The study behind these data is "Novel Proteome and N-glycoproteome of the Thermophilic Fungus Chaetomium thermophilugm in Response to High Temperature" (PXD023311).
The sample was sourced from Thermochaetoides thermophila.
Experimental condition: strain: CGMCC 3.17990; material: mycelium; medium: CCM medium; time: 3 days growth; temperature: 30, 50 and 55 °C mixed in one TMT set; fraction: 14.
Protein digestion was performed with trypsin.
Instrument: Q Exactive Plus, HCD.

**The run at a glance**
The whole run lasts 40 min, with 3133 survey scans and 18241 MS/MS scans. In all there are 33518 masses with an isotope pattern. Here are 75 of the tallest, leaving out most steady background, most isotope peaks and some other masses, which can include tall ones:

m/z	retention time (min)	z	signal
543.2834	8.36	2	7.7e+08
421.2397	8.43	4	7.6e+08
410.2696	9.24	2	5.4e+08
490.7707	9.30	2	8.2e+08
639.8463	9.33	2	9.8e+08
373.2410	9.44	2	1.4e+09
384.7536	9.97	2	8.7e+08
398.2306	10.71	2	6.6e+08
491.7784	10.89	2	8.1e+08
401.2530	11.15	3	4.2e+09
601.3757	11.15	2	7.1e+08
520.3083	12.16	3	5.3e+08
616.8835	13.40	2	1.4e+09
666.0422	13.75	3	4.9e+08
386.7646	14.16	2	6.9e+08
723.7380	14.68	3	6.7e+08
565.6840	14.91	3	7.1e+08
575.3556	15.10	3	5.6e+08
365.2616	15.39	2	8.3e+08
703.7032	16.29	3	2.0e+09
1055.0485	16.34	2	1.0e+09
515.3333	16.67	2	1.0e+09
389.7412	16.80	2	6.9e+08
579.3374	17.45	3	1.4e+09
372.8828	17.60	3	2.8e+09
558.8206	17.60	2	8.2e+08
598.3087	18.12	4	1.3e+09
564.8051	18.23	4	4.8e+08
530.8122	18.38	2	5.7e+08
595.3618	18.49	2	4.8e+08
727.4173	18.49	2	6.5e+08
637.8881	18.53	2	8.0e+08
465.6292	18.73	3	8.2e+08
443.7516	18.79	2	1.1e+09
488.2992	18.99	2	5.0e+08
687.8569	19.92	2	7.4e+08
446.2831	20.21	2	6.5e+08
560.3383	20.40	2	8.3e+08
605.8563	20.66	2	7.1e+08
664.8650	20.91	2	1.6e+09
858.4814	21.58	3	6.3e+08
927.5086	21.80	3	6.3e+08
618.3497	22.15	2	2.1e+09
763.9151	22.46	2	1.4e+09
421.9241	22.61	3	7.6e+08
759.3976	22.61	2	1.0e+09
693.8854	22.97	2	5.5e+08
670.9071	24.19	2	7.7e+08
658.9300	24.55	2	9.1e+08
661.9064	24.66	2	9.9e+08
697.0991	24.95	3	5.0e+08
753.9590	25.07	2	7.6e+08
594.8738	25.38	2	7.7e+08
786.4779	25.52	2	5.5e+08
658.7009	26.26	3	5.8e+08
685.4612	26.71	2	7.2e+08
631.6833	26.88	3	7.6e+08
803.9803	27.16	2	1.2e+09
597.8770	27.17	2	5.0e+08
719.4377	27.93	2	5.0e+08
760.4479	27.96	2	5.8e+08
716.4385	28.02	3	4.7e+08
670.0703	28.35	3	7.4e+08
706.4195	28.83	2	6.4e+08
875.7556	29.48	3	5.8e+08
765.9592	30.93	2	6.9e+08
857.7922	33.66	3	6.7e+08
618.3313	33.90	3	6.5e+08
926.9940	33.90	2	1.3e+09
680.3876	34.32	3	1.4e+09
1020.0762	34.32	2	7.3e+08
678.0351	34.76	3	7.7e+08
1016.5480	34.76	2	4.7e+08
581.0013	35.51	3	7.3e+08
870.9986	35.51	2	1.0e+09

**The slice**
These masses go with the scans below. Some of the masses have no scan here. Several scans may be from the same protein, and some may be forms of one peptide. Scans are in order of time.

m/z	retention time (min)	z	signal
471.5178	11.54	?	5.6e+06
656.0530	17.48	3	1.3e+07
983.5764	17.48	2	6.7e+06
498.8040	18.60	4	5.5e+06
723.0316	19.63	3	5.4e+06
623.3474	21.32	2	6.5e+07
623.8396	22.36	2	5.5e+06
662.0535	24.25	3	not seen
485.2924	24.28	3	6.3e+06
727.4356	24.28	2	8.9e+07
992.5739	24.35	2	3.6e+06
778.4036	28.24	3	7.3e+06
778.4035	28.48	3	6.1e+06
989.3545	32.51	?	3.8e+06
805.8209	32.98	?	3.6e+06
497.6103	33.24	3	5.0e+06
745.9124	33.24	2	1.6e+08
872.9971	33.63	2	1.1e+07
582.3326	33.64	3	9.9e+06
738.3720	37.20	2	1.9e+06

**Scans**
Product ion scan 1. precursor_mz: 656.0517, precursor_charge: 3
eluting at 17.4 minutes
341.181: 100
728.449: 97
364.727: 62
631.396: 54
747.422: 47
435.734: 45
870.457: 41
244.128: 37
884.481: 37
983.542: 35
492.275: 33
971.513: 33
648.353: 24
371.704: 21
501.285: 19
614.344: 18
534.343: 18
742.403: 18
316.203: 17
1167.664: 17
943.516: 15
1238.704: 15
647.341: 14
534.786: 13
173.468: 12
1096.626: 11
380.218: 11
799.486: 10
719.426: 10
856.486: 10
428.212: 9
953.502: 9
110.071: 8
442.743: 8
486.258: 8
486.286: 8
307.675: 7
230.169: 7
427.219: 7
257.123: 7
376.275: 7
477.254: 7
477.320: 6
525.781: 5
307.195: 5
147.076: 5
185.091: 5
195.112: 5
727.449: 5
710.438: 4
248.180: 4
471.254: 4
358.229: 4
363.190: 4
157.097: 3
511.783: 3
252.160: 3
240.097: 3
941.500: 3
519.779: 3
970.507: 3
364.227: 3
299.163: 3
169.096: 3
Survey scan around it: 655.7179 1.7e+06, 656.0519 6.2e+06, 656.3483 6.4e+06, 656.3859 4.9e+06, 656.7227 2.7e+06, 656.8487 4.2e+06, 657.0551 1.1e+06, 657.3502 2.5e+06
Peptide matches:
1. [TMT6plex]-QQQQQLLAAPPGTK[TMT6plex] 99%
From: Ras-like protein (CTHT_0051640, G0SDF9, Chaetomium thermophilum)
Ions assigned: 728.45 (y5+), 364.73 (y5++), 631.40 (y4+), 870.46 (b5+), 983.54 (b6+), 614.34 (b3+), 534.34 (y3+), 742.40 (b4+), 316.20 (y4++), 1167.66 (b8+), 1238.70 (b9+), 1096.63 (b7+), 799.49 (y6+), 486.29 (b2+), 230.17 (tag ion), 257.12 (internal QQ), 376.28 (y1+), 477.32 (y2+), 307.20 (y4-H2O++), 195.11 (internal PP), 710.44 (y5-H2O+), 358.23 (b1+), 169.10 (internal AP)

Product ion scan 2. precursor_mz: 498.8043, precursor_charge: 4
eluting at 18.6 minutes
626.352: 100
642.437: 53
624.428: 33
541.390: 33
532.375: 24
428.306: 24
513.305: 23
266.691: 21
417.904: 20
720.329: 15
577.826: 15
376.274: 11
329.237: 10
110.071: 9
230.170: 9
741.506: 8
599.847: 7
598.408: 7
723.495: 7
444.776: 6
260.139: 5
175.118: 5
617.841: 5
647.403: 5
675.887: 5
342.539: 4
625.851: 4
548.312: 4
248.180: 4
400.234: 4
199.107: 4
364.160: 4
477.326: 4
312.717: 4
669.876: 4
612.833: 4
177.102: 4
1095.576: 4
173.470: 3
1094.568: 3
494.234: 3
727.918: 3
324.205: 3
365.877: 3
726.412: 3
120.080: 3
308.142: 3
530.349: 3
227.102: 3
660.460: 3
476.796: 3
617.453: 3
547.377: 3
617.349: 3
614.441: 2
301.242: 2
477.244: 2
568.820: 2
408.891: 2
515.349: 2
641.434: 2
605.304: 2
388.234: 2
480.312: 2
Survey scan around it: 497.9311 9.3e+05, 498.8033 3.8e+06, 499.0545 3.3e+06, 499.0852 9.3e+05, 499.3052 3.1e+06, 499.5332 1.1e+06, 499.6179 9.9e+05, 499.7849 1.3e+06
Peptide matches:
1. [TMT6plex]-VVLTVPEHLQN[Deamidated]K[TMT6plex]R 99%
From: Alpha-mannosidase (CTHT_0067100, G0SGP6, Chaetomium thermophilum)
Ions assigned: 626.35 (y8++), 642.44 (b4+), 624.43 (b4-H2O+), 541.39 (b3+), 532.38 (y2+), 428.31 (b2+), 513.31 (y6++), 266.69 (y2++), 417.90 (y8+++), 720.33 (internal PEHLQN[Deamidated]), 577.83 (y7++), 329.24 (b1+), 110.07 (imm H), 230.17 (tag ion), 741.51 (b5+), 723.50 (b5-H2O+), 444.78 (y5++), 175.12 (y1+), 617.84 (y8-NH3++), 647.40 (y3+), 675.89 (y9++), 342.54 (y6+++), 199.11 (internal PE-CO), 364.16 (internal PEH), 494.23 (internal HLQN[Deamidated]), 324.21 (y3++), 726.41 (y10++), 227.10 (internal PE), 617.35 (y8-H2O++), 614.44 (a4+), 301.24 (a1+), 477.24 (internal PEHL), 568.82 (y7-H2O++), 515.35 (y2-NH3+), 605.30 (internal PEHLQ), 388.23 (y4++)

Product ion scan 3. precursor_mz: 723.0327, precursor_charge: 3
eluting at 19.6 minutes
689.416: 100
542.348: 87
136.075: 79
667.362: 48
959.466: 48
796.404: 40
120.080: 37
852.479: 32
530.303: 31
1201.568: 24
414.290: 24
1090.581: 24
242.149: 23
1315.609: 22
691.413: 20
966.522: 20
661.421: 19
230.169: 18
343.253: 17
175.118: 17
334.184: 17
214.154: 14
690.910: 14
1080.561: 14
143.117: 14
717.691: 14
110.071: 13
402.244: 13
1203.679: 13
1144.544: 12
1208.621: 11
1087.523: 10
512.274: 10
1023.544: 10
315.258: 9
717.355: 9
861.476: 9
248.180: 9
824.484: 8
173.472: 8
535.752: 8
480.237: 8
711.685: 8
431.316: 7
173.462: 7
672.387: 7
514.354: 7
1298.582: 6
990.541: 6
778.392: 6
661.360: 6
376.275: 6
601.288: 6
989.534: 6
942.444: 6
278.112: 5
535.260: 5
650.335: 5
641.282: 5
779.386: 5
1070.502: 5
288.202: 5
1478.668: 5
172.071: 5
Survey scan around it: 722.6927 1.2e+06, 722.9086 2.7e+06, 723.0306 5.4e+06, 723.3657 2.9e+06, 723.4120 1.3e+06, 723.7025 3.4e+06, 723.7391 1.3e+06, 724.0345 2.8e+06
Peptide matches:
1. [TMT6plex]-IAQFYNGGQYEHQNLR 99%
From: Alpha-mannosidase (CTHT_0067100, G0SGP6, Chaetomium thermophilum)
Ions assigned: 689.42 (b4+), 542.35 (b3+), 136.08 (imm Y), 667.36 (y5+), 959.47 (y7+), 796.40 (y6+), 120.08 (imm F), 852.48 (b5+), 530.30 (y4+), 1201.57 (y10+), 414.29 (b2+), 1315.61 (y11+), 966.52 (b6+), 661.42 (a4+), 230.17 (tag ion), 343.25 (b1+), 175.12 (y1+), 334.18 (y5++), 1080.56 (b8+), 717.69 (precursor-NH3+++ 13C), 110.07 (imm H), 402.24 (y3+), 1144.54 (y9+), 1208.62 (b9+), 1087.52 (y8+), 1023.54 (b7+), 315.26 (a1+), 717.36 (precursor-NH3+++), 824.48 (a5+), 535.75 (y8-NH3++), 480.24 (y7++), 672.39 (b4-NH3+), 514.35 (a3+), 1298.58 (y11-NH3+), 778.39 (y6-H2O+), 601.29 (y10++), 942.44 (y7-NH3+), 278.11 (internal YN), 535.26 (y8-H2O++), 650.34 (y5-NH3+), 1070.50 (y8-NH3+), 288.20 (y2+), 1478.67 (y12+), 172.07 (internal NG)

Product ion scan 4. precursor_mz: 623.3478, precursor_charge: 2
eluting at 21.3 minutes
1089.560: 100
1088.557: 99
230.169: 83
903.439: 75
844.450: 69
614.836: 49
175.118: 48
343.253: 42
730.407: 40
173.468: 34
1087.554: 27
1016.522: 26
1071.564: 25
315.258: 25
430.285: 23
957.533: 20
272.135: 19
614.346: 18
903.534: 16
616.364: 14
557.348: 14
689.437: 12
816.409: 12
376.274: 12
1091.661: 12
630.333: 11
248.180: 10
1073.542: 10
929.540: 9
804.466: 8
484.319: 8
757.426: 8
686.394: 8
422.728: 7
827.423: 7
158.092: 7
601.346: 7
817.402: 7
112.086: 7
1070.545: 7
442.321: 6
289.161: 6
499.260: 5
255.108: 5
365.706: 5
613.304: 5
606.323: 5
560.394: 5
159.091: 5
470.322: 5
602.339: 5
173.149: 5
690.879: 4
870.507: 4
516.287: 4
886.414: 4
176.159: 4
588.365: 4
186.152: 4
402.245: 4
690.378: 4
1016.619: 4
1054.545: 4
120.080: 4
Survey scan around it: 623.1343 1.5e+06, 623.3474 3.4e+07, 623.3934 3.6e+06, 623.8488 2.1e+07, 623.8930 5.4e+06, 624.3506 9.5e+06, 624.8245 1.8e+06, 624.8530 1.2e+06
Peptide matches:
1. [TMT6plex]-LSWNNINR 99%
From: Alpha-mannosidase (CTHT_0067100, G0SGP6, Chaetomium thermophilum)
Ions assigned: 230.17 (tag ion), 903.44 (y7+), 844.45 (b5+), 614.84 (precursor-NH3++), 175.12 (y1+), 343.25 (b1+), 730.41 (b4+), 315.26 (a1+), 430.29 (b2+), 957.53 (b6+), 272.14 (y2-NH3+), 614.35 (precursor-H2O++), 616.36 (b3+), 816.41 (y6+), 630.33 (y5+), 929.54 (a6+), 827.42 (b5-NH3+), 158.09 (y1-NH3+), 112.09 (imm R-NH3), 289.16 (y2+), 499.26 (y4-NH3+), 613.30 (y5-NH3+), 159.09 (imm W), 516.29 (y4+), 886.41 (y7-NH3+), 588.37 (a3+), 402.25 (y3+), 1054.55 (b7-NH3+)
Probable second peptide in the scan: [TMT6plex]-IVDEALK[TMT6plex] (2+), giving 376.27 (y1+), 442.32 (b2+), 557.35 (b3+), 560.39 (y3+), 686.39 (b4+), 689.44 (y4+), 757.43 (b5+), 804.47 (y5+), 870.51 (b6+), 903.53 (y6+)

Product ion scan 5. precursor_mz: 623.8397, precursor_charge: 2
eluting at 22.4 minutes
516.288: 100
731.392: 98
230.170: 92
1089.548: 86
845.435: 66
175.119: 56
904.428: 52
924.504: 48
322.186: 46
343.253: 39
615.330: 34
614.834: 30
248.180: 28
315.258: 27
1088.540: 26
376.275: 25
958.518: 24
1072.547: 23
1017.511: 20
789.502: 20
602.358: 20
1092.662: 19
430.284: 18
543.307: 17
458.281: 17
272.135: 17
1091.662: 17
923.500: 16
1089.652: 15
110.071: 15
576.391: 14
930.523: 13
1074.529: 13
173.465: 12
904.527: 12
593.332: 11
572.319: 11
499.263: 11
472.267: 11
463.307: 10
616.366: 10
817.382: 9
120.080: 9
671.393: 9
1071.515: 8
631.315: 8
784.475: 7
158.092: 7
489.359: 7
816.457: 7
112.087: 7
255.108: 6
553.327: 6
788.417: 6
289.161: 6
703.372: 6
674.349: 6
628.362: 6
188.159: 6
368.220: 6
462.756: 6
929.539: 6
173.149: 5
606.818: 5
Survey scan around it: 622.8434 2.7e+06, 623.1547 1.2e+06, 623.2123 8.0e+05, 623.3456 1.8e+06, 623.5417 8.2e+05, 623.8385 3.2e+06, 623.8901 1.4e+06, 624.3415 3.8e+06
Relative to scan 4, the neutral mass is about 0.98 Da heavier. The peaks in common include scan 4's b1+, b2+, b3+, y1+, y2+ and y4+. Shifted by that mass: that scan's b4+ to 731.39, b5+ to 845.44, b6+ to 958.52, y5+ to 631.32, y7+ to 904.43.
Peptide matches:
1. [TMT6plex]-LSWN[Deamidated]NINR 99%
From: Alpha-mannosidase (CTHT_0067100, G0SGP6, Chaetomium thermophilum)
Ions assigned: 516.29 (y4+), 731.39 (b4+), 230.17 (tag ion), 845.44 (b5+), 175.12 (y1+), 904.43 (y7+), 343.25 (b1+), 615.33 (precursor-NH3++), 614.83 (precursor-H2O++), 315.26 (a1+), 958.52 (b6+), 430.28 (b2+), 272.14 (y2-NH3+), 930.52 (a6+), 499.26 (y4-NH3+), 616.37 (b3+), 631.32 (y5+), 158.09 (y1-NH3+), 112.09 (imm R-NH3), 289.16 (y2+)

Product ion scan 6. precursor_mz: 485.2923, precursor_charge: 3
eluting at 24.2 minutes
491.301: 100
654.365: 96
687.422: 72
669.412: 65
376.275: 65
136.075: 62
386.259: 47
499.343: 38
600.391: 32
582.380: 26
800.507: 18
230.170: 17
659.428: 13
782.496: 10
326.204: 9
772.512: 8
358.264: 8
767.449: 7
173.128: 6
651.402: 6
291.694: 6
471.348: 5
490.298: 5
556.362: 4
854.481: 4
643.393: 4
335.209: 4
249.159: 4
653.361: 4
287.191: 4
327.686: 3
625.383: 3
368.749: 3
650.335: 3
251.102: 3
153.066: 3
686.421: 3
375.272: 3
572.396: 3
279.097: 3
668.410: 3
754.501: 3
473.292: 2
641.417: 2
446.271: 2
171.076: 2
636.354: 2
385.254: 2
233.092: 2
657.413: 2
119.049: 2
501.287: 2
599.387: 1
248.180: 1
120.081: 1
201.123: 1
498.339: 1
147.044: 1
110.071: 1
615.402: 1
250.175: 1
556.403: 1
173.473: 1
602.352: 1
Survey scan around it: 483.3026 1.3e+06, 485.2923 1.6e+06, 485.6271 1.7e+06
Peptide matches:
1. [TMT6plex]-GVITSLYDK[TMT6plex] 99%
From: Alpha-mannosidase (CTHT_0067100, G0SGP6, Chaetomium thermophilum)
Ions assigned: 491.30 (y2+), 654.37 (y3+), 687.42 (b5+), 669.41 (b5-H2O+), 376.28 (y1+), 136.08 (imm Y), 386.26 (b2+), 499.34 (b3+), 600.39 (b4+), 582.38 (b4-H2O+), 800.51 (b6+), 230.17 (tag ion), 659.43 (a5+), 782.50 (b6-H2O+), 772.51 (a6+), 358.26 (a2+), 767.45 (y4+), 173.13 (internal SL-CO), 471.35 (a3+), 854.48 (y5+), 287.19 (b1+), 327.69 (y3++), 251.10 (internal YD-CO), 572.40 (a4+), 279.10 (internal YD), 473.29 (y2-H2O+), 636.35 (y3-H2O+), 201.12 (internal SL)

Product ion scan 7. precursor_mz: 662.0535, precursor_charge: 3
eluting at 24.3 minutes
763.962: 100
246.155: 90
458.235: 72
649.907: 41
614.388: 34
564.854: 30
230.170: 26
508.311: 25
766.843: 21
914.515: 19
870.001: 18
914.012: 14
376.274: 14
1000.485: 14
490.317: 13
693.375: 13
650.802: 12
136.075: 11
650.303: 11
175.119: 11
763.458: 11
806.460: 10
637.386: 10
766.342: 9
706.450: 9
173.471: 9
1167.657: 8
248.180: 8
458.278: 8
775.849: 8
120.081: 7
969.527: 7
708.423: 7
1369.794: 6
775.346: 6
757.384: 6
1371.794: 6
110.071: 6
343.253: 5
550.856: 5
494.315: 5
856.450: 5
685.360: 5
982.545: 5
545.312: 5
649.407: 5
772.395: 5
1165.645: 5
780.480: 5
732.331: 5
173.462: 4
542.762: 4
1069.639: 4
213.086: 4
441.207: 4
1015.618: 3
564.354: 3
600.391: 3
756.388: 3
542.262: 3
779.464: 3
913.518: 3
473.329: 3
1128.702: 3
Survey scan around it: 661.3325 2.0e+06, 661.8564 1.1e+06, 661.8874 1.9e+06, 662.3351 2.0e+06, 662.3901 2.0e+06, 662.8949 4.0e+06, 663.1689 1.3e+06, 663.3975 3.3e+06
Peptide matches:
1. [TMT6plex]-LDK[TMT6plex]AEIVAIDPDAR 99%
From: Alpha-mannosidase (CTHT_0067100, G0SGP6, Chaetomium thermophilum)
Ions assigned: 763.96 (b10++), 246.16 (y2+), 458.24 (y4+), 649.91 (b8++), 614.39 (b7++), 564.85 (b6++), 230.17 (tag ion), 508.31 (b5++), 870.00 (b12++), 175.12 (y1+), 706.45 (b9++), 458.28 (b2+), 969.53 (y9+), 757.38 (y7+), 343.25 (b1+), 856.45 (y8+), 213.09 (internal DP), 441.21 (y4-NH3+), 1015.62 (b5+), 1128.70 (b6+)

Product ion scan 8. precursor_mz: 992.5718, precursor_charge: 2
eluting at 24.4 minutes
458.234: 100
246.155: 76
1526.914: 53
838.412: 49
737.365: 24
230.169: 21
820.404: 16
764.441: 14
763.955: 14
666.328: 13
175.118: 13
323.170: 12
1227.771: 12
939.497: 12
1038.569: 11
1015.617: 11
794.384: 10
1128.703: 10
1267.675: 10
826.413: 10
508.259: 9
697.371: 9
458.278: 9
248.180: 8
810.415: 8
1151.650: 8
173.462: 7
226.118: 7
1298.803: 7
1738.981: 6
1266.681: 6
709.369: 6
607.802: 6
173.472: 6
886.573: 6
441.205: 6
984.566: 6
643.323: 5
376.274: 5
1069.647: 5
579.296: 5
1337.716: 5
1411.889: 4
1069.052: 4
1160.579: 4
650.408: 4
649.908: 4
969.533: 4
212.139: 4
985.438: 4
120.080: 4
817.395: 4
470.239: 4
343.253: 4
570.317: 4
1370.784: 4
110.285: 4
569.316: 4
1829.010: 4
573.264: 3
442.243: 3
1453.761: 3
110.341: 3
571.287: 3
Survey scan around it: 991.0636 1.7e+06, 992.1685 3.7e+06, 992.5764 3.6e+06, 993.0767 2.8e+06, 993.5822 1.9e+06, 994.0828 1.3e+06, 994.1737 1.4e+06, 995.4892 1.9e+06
The same neutral mass as scan 7, in a different charge state and at about the same time. Recurring here: scan 7's b5+, b6+, b8++, b10++, y1+, y2+, y4+ and y9+.
Peptide matches:
1. [TMT6plex]-LDK[TMT6plex]AEIVAIDPDAR 99%
From: Alpha-mannosidase (CTHT_0067100, G0SGP6, Chaetomium thermophilum)
Ions assigned: 458.23 (y4+), 246.16 (y2+), 1526.91 (b10+), 230.17 (tag ion), 763.96 (b10++), 175.12 (y1+), 1227.77 (b7+), 1015.62 (b5+), 1128.70 (b6+), 458.28 (b2+), 1298.80 (b8+), 1738.98 (b12+), 886.57 (b4+), 441.21 (y4-NH3+), 1411.89 (b9+), 650.41 (b8++ 13C), 649.91 (b8++), 969.53 (y9+), 343.25 (b1+), 573.26 (y5+)

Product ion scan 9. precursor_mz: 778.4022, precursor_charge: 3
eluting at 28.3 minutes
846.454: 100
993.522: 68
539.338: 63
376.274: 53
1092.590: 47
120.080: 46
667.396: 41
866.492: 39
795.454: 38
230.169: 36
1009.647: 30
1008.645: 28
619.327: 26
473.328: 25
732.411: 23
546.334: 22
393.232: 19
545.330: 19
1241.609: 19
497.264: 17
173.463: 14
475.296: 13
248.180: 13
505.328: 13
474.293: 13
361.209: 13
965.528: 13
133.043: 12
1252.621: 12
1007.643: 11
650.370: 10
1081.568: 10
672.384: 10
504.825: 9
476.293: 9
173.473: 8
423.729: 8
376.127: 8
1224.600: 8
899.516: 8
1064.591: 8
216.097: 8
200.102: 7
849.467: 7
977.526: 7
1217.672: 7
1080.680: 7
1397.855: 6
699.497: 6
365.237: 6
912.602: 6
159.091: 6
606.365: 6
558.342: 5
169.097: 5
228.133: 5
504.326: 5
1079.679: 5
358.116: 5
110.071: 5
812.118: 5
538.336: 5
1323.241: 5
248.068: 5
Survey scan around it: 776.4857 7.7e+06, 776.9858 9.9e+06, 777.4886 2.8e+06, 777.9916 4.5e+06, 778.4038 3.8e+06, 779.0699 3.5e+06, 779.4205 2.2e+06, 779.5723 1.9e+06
Peptide matches:
1. [TMT6plex]-YPELNFVC[Carbamidomethyl]SQAQQYK[TMT6plex] 99%
From: Alpha-mannosidase (CTHT_0067100, G0SGP6, Chaetomium thermophilum)
Ions assigned: 846.45 (b5+), 993.52 (b6+), 539.34 (y2+), 376.27 (y1+), 1092.59 (b7+), 120.08 (imm F), 667.40 (y3+), 866.49 (y5+), 795.45 (y4+), 230.17 (tag ion), 619.33 (b3+), 732.41 (b4+), 393.23 (b1+), 1241.61 (y8+), 965.53 (a6+), 133.04 (imm C(cam)), 1252.62 (b8+), 650.37 (y3-NH3+), 376.13 (internal C[Carbamidomethyl]SQ), 1064.59 (a7+), 216.10 (internal SQ), 200.10 (internal QA), 849.47 (y5-NH3+), 977.53 (y6-NH3+), 365.24 (a1+), 228.13 (internal LN), 358.12 (internal C[Carbamidomethyl]SQ-H2O), 248.07 (internal C[Carbamidomethyl]S)

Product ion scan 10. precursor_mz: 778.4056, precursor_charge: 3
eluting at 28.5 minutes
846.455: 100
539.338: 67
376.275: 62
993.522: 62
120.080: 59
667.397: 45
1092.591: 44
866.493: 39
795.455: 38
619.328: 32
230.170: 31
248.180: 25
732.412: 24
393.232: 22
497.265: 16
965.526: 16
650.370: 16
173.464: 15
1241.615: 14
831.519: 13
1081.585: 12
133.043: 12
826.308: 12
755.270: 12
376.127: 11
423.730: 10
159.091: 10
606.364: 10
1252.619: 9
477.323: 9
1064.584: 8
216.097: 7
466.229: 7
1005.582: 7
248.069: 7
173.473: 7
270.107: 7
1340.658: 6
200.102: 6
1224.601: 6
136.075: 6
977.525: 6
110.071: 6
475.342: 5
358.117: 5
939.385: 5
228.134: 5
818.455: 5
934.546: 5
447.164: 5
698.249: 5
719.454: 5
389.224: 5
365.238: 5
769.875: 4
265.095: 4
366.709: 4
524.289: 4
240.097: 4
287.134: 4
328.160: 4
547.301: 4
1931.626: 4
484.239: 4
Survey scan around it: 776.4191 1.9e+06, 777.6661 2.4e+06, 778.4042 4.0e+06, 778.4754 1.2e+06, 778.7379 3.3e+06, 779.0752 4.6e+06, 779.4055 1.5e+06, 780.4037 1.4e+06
Same precursor as scan 9 and at about the same time. Recurring here: that scan's b7+, b8+, y1+, y2+, y3+, y4+, y5+ and y8+.
Peptide matches:
1. [TMT6plex]-YPELNFVC[Carbamidomethyl]SQAQQYK[TMT6plex] 99%
From: Alpha-mannosidase (CTHT_0067100, G0SGP6, Chaetomium thermophilum)
Ions assigned: 846.46 (b5+), 539.34 (y2+), 376.28 (y1+), 993.52 (b6+), 120.08 (imm F), 667.40 (y3+), 1092.59 (b7+), 866.49 (y5+), 795.46 (y4+), 619.33 (b3+), 230.17 (tag ion), 732.41 (b4+), 393.23 (b1+), 965.53 (a6+), 650.37 (y3-NH3+), 1241.62 (y8+), 1081.59 (y7+), 133.04 (imm C(cam)), 376.13 (internal C[Carbamidomethyl]SQ), 1252.62 (b8+), 216.10 (internal SQ), 248.07 (internal C[Carbamidomethyl]S), 200.10 (internal QA), 136.08 (imm Y), 977.53 (y6-NH3+), 358.12 (internal C[Carbamidomethyl]SQ-H2O), 228.13 (internal LN), 818.46 (a5+), 447.16 (internal C[Carbamidomethyl]SQA), 365.24 (a1+), 287.13 (internal SQA), 328.16 (internal QAQ)

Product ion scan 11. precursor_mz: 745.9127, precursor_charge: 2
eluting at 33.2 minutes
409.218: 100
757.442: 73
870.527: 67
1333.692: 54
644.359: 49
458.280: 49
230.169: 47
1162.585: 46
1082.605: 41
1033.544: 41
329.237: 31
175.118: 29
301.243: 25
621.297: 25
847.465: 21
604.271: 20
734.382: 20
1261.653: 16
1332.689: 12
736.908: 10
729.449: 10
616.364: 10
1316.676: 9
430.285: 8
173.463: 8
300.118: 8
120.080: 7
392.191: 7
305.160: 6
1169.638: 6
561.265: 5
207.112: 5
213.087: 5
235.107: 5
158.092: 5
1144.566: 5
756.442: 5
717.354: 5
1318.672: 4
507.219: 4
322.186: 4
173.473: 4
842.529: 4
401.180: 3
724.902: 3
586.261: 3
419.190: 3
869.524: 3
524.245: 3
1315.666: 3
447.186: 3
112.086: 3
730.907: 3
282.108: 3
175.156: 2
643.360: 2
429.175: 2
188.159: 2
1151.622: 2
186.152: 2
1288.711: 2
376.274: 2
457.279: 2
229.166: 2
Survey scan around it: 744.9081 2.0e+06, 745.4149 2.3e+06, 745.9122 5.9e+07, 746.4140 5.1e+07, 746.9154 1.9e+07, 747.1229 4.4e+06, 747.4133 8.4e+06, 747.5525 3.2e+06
Peptide matches:
1. [TMT6plex]-VEWILPDSFR 99%
From: Alpha-mannosidase (CTHT_0067100, G0SGP6, Chaetomium thermophilum)
Ions assigned: 409.22 (y3+), 757.44 (b4+), 870.53 (b5+), 644.36 (b3+), 458.28 (b2+), 230.17 (tag ion), 1162.59 (y9+), 1082.61 (b7+), 1033.54 (y8+), 329.24 (b1+), 175.12 (y1+), 301.24 (a1+), 621.30 (y5+), 847.47 (y7+), 604.27 (y5-NH3+), 734.38 (y6+), 736.91 (precursor-H2O++), 729.45 (a4+), 616.36 (a3+), 430.29 (a2+), 300.12 (internal PDS), 120.08 (imm F), 392.19 (y3-NH3+), 305.16 (y2-NH3+), 1169.64 (b8+), 207.11 (internal SF-CO), 213.09 (internal PD), 235.11 (internal SF), 158.09 (y1-NH3+), 1144.57 (y9-H2O+), 717.35 (y6-NH3+), 507.22 (y4-NH3+), 322.19 (y2+), 842.53 (a5+), 524.25 (y4+), 447.19 (internal PDSF), 112.09 (imm R-NH3), 282.11 (internal PDS-H2O), 1151.62 (b8-H2O+)

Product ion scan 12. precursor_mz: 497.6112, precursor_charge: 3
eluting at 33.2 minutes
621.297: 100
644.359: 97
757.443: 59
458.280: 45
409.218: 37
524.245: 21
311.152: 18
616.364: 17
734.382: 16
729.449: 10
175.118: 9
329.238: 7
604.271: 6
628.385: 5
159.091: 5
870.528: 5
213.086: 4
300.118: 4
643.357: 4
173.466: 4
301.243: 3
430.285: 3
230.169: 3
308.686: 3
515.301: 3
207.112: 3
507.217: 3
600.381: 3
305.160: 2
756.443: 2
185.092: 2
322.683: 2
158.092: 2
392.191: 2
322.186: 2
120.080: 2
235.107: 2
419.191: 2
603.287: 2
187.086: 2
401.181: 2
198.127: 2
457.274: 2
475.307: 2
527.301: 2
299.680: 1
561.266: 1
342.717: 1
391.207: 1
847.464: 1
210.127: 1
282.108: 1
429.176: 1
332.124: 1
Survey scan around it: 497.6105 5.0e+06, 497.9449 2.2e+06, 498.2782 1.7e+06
Same neutral mass as scan 11, in a different charge state and at about the same time. Shared peaks include that scan's b5+, y1+, y2+, y3+, y4+, y5+, y6+ and y7+.
Peptide matches:
1. [TMT6plex]-VEWILPDSFR 99%
From: Alpha-mannosidase (CTHT_0067100, G0SGP6, Chaetomium thermophilum)
Ions assigned: 621.30 (y5+), 644.36 (b3+), 757.44 (b4+), 458.28 (b2+), 409.22 (y3+), 524.25 (y4+), 311.15 (y5++), 616.36 (a3+), 734.38 (y6+), 729.45 (a4+), 175.12 (y1+), 329.24 (b1+), 604.27 (y5-NH3+), 159.09 (imm W), 870.53 (b5+), 213.09 (internal PD), 300.12 (internal PDS), 301.24 (a1+), 430.29 (a2+), 230.17 (tag ion), 207.11 (internal SF-CO), 507.22 (y4-NH3+), 305.16 (y2-NH3+), 185.09 (internal PD-CO), 158.09 (y1-NH3+), 392.19 (y3-NH3+), 322.19 (y2+), 120.08 (imm F), 235.11 (internal SF), 603.29 (y5-H2O+), 391.21 (y3-H2O+), 847.46 (y7+), 282.11 (internal PDS-H2O)

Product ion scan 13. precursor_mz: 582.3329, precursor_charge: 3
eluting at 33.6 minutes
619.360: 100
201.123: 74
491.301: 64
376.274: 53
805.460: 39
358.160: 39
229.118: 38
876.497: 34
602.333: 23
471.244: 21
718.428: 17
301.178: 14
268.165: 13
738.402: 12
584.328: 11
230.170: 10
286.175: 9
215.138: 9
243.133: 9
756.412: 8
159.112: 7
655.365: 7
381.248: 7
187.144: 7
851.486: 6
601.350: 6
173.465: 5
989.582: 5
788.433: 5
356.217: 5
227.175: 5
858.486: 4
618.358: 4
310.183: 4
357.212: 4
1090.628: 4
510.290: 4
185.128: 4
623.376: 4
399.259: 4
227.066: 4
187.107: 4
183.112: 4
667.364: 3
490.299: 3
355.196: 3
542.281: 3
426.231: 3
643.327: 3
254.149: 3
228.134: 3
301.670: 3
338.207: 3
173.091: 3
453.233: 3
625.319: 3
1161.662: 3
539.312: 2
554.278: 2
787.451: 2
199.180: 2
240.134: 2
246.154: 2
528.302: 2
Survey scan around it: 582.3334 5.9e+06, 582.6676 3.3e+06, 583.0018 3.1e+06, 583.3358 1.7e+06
Peptide matches:
1. DLELLATIASVQDK[TMT6plex] 99%
From: Alpha-mannosidase (CTHT_0067100, G0SGP6, Chaetomium thermophilum)
Ions assigned: 619.36 (y3+), 201.12 (a2+), 491.30 (y2+), 376.27 (y1+), 805.46 (y5+), 358.16 (b3+), 229.12 (b2+), 876.50 (y6+), 602.33 (y3-NH3+), 471.24 (b4+), 718.43 (y4+), 301.18 (y3-H2O++), 268.17 (internal LAT-H2O), 738.40 (b7-H2O+), 584.33 (b5+), 230.17 (tag ion), 286.18 (internal LAT), 215.14 (internal TI), 243.13 (internal LE), 756.41 (b7+), 159.11 (internal SV-CO), 655.37 (b6+), 187.14 (internal TI-CO), 851.49 (b8-H2O+), 601.35 (y3-H2O+), 989.58 (y7+), 788.43 (y5-NH3+), 356.22 (internal LEL), 227.18 (internal LL), 858.49 (y6-H2O+), 310.18 (y3++), 357.21 (internal ATIA), 1090.63 (y8+), 185.13 (internal LA), 399.26 (internal LLAT), 187.11 (internal SV), 228.13 (internal VQ), 301.67 (y3-NH3++), 338.21 (internal LEL-H2O), 173.09 (internal AT), 453.23 (b4-H2O+), 1161.66 (y9+), 787.45 (y5-H2O+), 199.18 (internal LL-CO), 246.15 (y2++)

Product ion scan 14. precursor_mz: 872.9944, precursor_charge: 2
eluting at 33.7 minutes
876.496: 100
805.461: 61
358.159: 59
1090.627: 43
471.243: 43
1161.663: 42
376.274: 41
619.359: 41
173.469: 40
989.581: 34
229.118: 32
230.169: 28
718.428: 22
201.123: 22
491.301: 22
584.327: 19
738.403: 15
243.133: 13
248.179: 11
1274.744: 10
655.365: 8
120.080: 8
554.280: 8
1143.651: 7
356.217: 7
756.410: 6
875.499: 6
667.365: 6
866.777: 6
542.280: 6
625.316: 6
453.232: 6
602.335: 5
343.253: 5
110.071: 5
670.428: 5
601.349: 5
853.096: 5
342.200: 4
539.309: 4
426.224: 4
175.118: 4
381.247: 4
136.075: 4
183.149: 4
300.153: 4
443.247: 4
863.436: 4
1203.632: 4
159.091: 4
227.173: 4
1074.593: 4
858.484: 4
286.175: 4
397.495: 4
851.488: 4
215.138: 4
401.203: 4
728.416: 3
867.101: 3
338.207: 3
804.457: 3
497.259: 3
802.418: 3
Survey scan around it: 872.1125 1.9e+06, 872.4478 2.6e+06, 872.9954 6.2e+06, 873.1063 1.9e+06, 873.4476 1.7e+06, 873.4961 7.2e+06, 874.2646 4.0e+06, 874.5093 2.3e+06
Same neutral mass as scan 13, at another charge and at about the same time. The peaks in common include that scan's y2+, y3+, y4+, y5+, y6+, y7+, y8+ and y9+.
Peptide matches:
1. DLELLATIASVQDK[TMT6plex] 99%
From: Alpha-mannosidase (CTHT_0067100, G0SGP6, Chaetomium thermophilum)
Ions assigned: 876.50 (y6+), 805.46 (y5+), 358.16 (b3+), 1090.63 (y8+), 471.24 (b4+), 1161.66 (y9+), 376.27 (y1+), 619.36 (y3+), 989.58 (y7+), 229.12 (b2+), 230.17 (tag ion), 718.43 (y4+), 201.12 (a2+), 491.30 (y2+), 584.33 (b5+), 738.40 (b7-H2O+), 243.13 (internal LE), 1274.74 (y10+), 655.37 (b6+), 1143.65 (y9-H2O+), 356.22 (internal LEL), 756.41 (b7+), 453.23 (b4-H2O+), 602.34 (y3-NH3+), 601.35 (y3-H2O+), 443.25 (a4+), 227.17 (internal LL), 858.48 (y6-H2O+), 286.18 (internal LAT), 851.49 (b8-H2O+), 215.14 (internal TI), 728.42 (a7+), 338.21 (internal LEL-H2O)

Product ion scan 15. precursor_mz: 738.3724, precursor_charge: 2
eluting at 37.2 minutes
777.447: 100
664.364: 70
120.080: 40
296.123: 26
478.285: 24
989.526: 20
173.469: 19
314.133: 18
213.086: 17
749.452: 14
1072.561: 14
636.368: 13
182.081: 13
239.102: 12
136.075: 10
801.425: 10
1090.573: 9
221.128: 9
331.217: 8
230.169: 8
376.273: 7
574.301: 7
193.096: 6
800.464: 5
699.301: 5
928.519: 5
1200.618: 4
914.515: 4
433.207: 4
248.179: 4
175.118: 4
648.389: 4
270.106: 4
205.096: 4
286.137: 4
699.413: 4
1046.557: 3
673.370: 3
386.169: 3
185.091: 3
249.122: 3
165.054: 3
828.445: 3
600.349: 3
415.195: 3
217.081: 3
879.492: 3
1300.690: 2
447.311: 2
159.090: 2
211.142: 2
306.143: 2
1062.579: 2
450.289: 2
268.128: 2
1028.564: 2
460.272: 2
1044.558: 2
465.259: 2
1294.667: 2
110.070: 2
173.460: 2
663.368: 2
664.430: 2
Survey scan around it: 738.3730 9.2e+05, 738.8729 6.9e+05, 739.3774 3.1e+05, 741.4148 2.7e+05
Peptide matches:
1. [TMT6plex]-TFWLPDTFGY 99%
From: Alpha-mannosidase (CTHT_0067100, G0SGP6, Chaetomium thermophilum)
Ions assigned: 777.45 (b4+), 664.36 (b3+), 120.08 (imm F), 296.12 (internal PDT-H2O), 478.29 (b2+), 989.53 (b6+), 314.13 (internal PDT), 213.09 (internal PD), 749.45 (a4+), 1072.56 (b7-H2O+), 636.37 (a3+), 182.08 (y1+), 239.10 (y2+), 136.08 (imm Y), 1090.57 (b7+), 221.13 (internal TF-CO), 331.22 (b1+), 230.17 (tag ion), 699.30 (y6+), 205.10 (internal FG), 386.17 (y3+), 185.09 (internal PD-CO), 249.12 (internal TF), 217.08 (internal DT), 159.09 (imm W), 211.14 (internal LP), 306.14 (internal TFG), 1062.58 (a7+), 450.29 (a2+), 460.27 (b2-H2O+), 1294.67 (b9+)

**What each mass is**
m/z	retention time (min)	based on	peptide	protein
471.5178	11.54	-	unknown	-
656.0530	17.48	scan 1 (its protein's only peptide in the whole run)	[TMT6plex]-QQQQQLLAAPPGTK[TMT6plex]	Ras-like protein (G0SDF9) (rests on one peptide)
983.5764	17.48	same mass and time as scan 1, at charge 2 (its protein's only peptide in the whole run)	[TMT6plex]-QQQQQLLAAPPGTK[TMT6plex]	Ras-like protein (G0SDF9) (rests on one peptide)
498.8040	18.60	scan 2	[TMT6plex]-VVLTVPEHLQN[Deamidated]K[TMT6plex]R	Alpha-mannosidase (G0SGP6)
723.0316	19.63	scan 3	[TMT6plex]-IAQFYNGGQYEHQNLR	Alpha-mannosidase (G0SGP6)
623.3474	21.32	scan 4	[TMT6plex]-LSWNNINR	Alpha-mannosidase (G0SGP6)
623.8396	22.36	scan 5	[TMT6plex]-LSWN[Deamidated]NINR	Alpha-mannosidase (G0SGP6)
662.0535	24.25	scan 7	[TMT6plex]-LDK[TMT6plex]AEIVAIDPDAR	Alpha-mannosidase (G0SGP6)
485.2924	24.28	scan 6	[TMT6plex]-GVITSLYDK[TMT6plex]	Alpha-mannosidase (G0SGP6)
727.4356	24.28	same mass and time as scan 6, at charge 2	[TMT6plex]-GVITSLYDK[TMT6plex]	Alpha-mannosidase (G0SGP6)
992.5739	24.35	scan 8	[TMT6plex]-LDK[TMT6plex]AEIVAIDPDAR	Alpha-mannosidase (G0SGP6)
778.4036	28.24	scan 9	[TMT6plex]-YPELNFVC[Carbamidomethyl]SQAQQYK[TMT6plex]	Alpha-mannosidase (G0SGP6)
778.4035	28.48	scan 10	[TMT6plex]-YPELNFVC[Carbamidomethyl]SQAQQYK[TMT6plex]	Alpha-mannosidase (G0SGP6)
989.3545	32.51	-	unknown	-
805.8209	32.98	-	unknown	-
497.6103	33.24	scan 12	[TMT6plex]-VEWILPDSFR	Alpha-mannosidase (G0SGP6)
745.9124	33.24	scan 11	[TMT6plex]-VEWILPDSFR	Alpha-mannosidase (G0SGP6)
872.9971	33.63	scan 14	DLELLATIASVQDK[TMT6plex]	Alpha-mannosidase (G0SGP6)
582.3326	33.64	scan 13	DLELLATIASVQDK[TMT6plex]	Alpha-mannosidase (G0SGP6)
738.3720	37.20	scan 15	[TMT6plex]-TFWLPDTFGY	Alpha-mannosidase (G0SGP6)

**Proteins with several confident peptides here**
- Scans 2, 3, 4, 5, 6, 7, 8, 9, 10, 11, 12, 13, 14 and 15: 9 peptides of Alpha-mannosidase (CTHT_0067100, G0SGP6, Chaetomium thermophilum). These scans cover residues 36-51, 108-120, 152-161, 198-211, 322-336, 399-408, 429-436, 579-592 and 732-740 of its 1079 residues.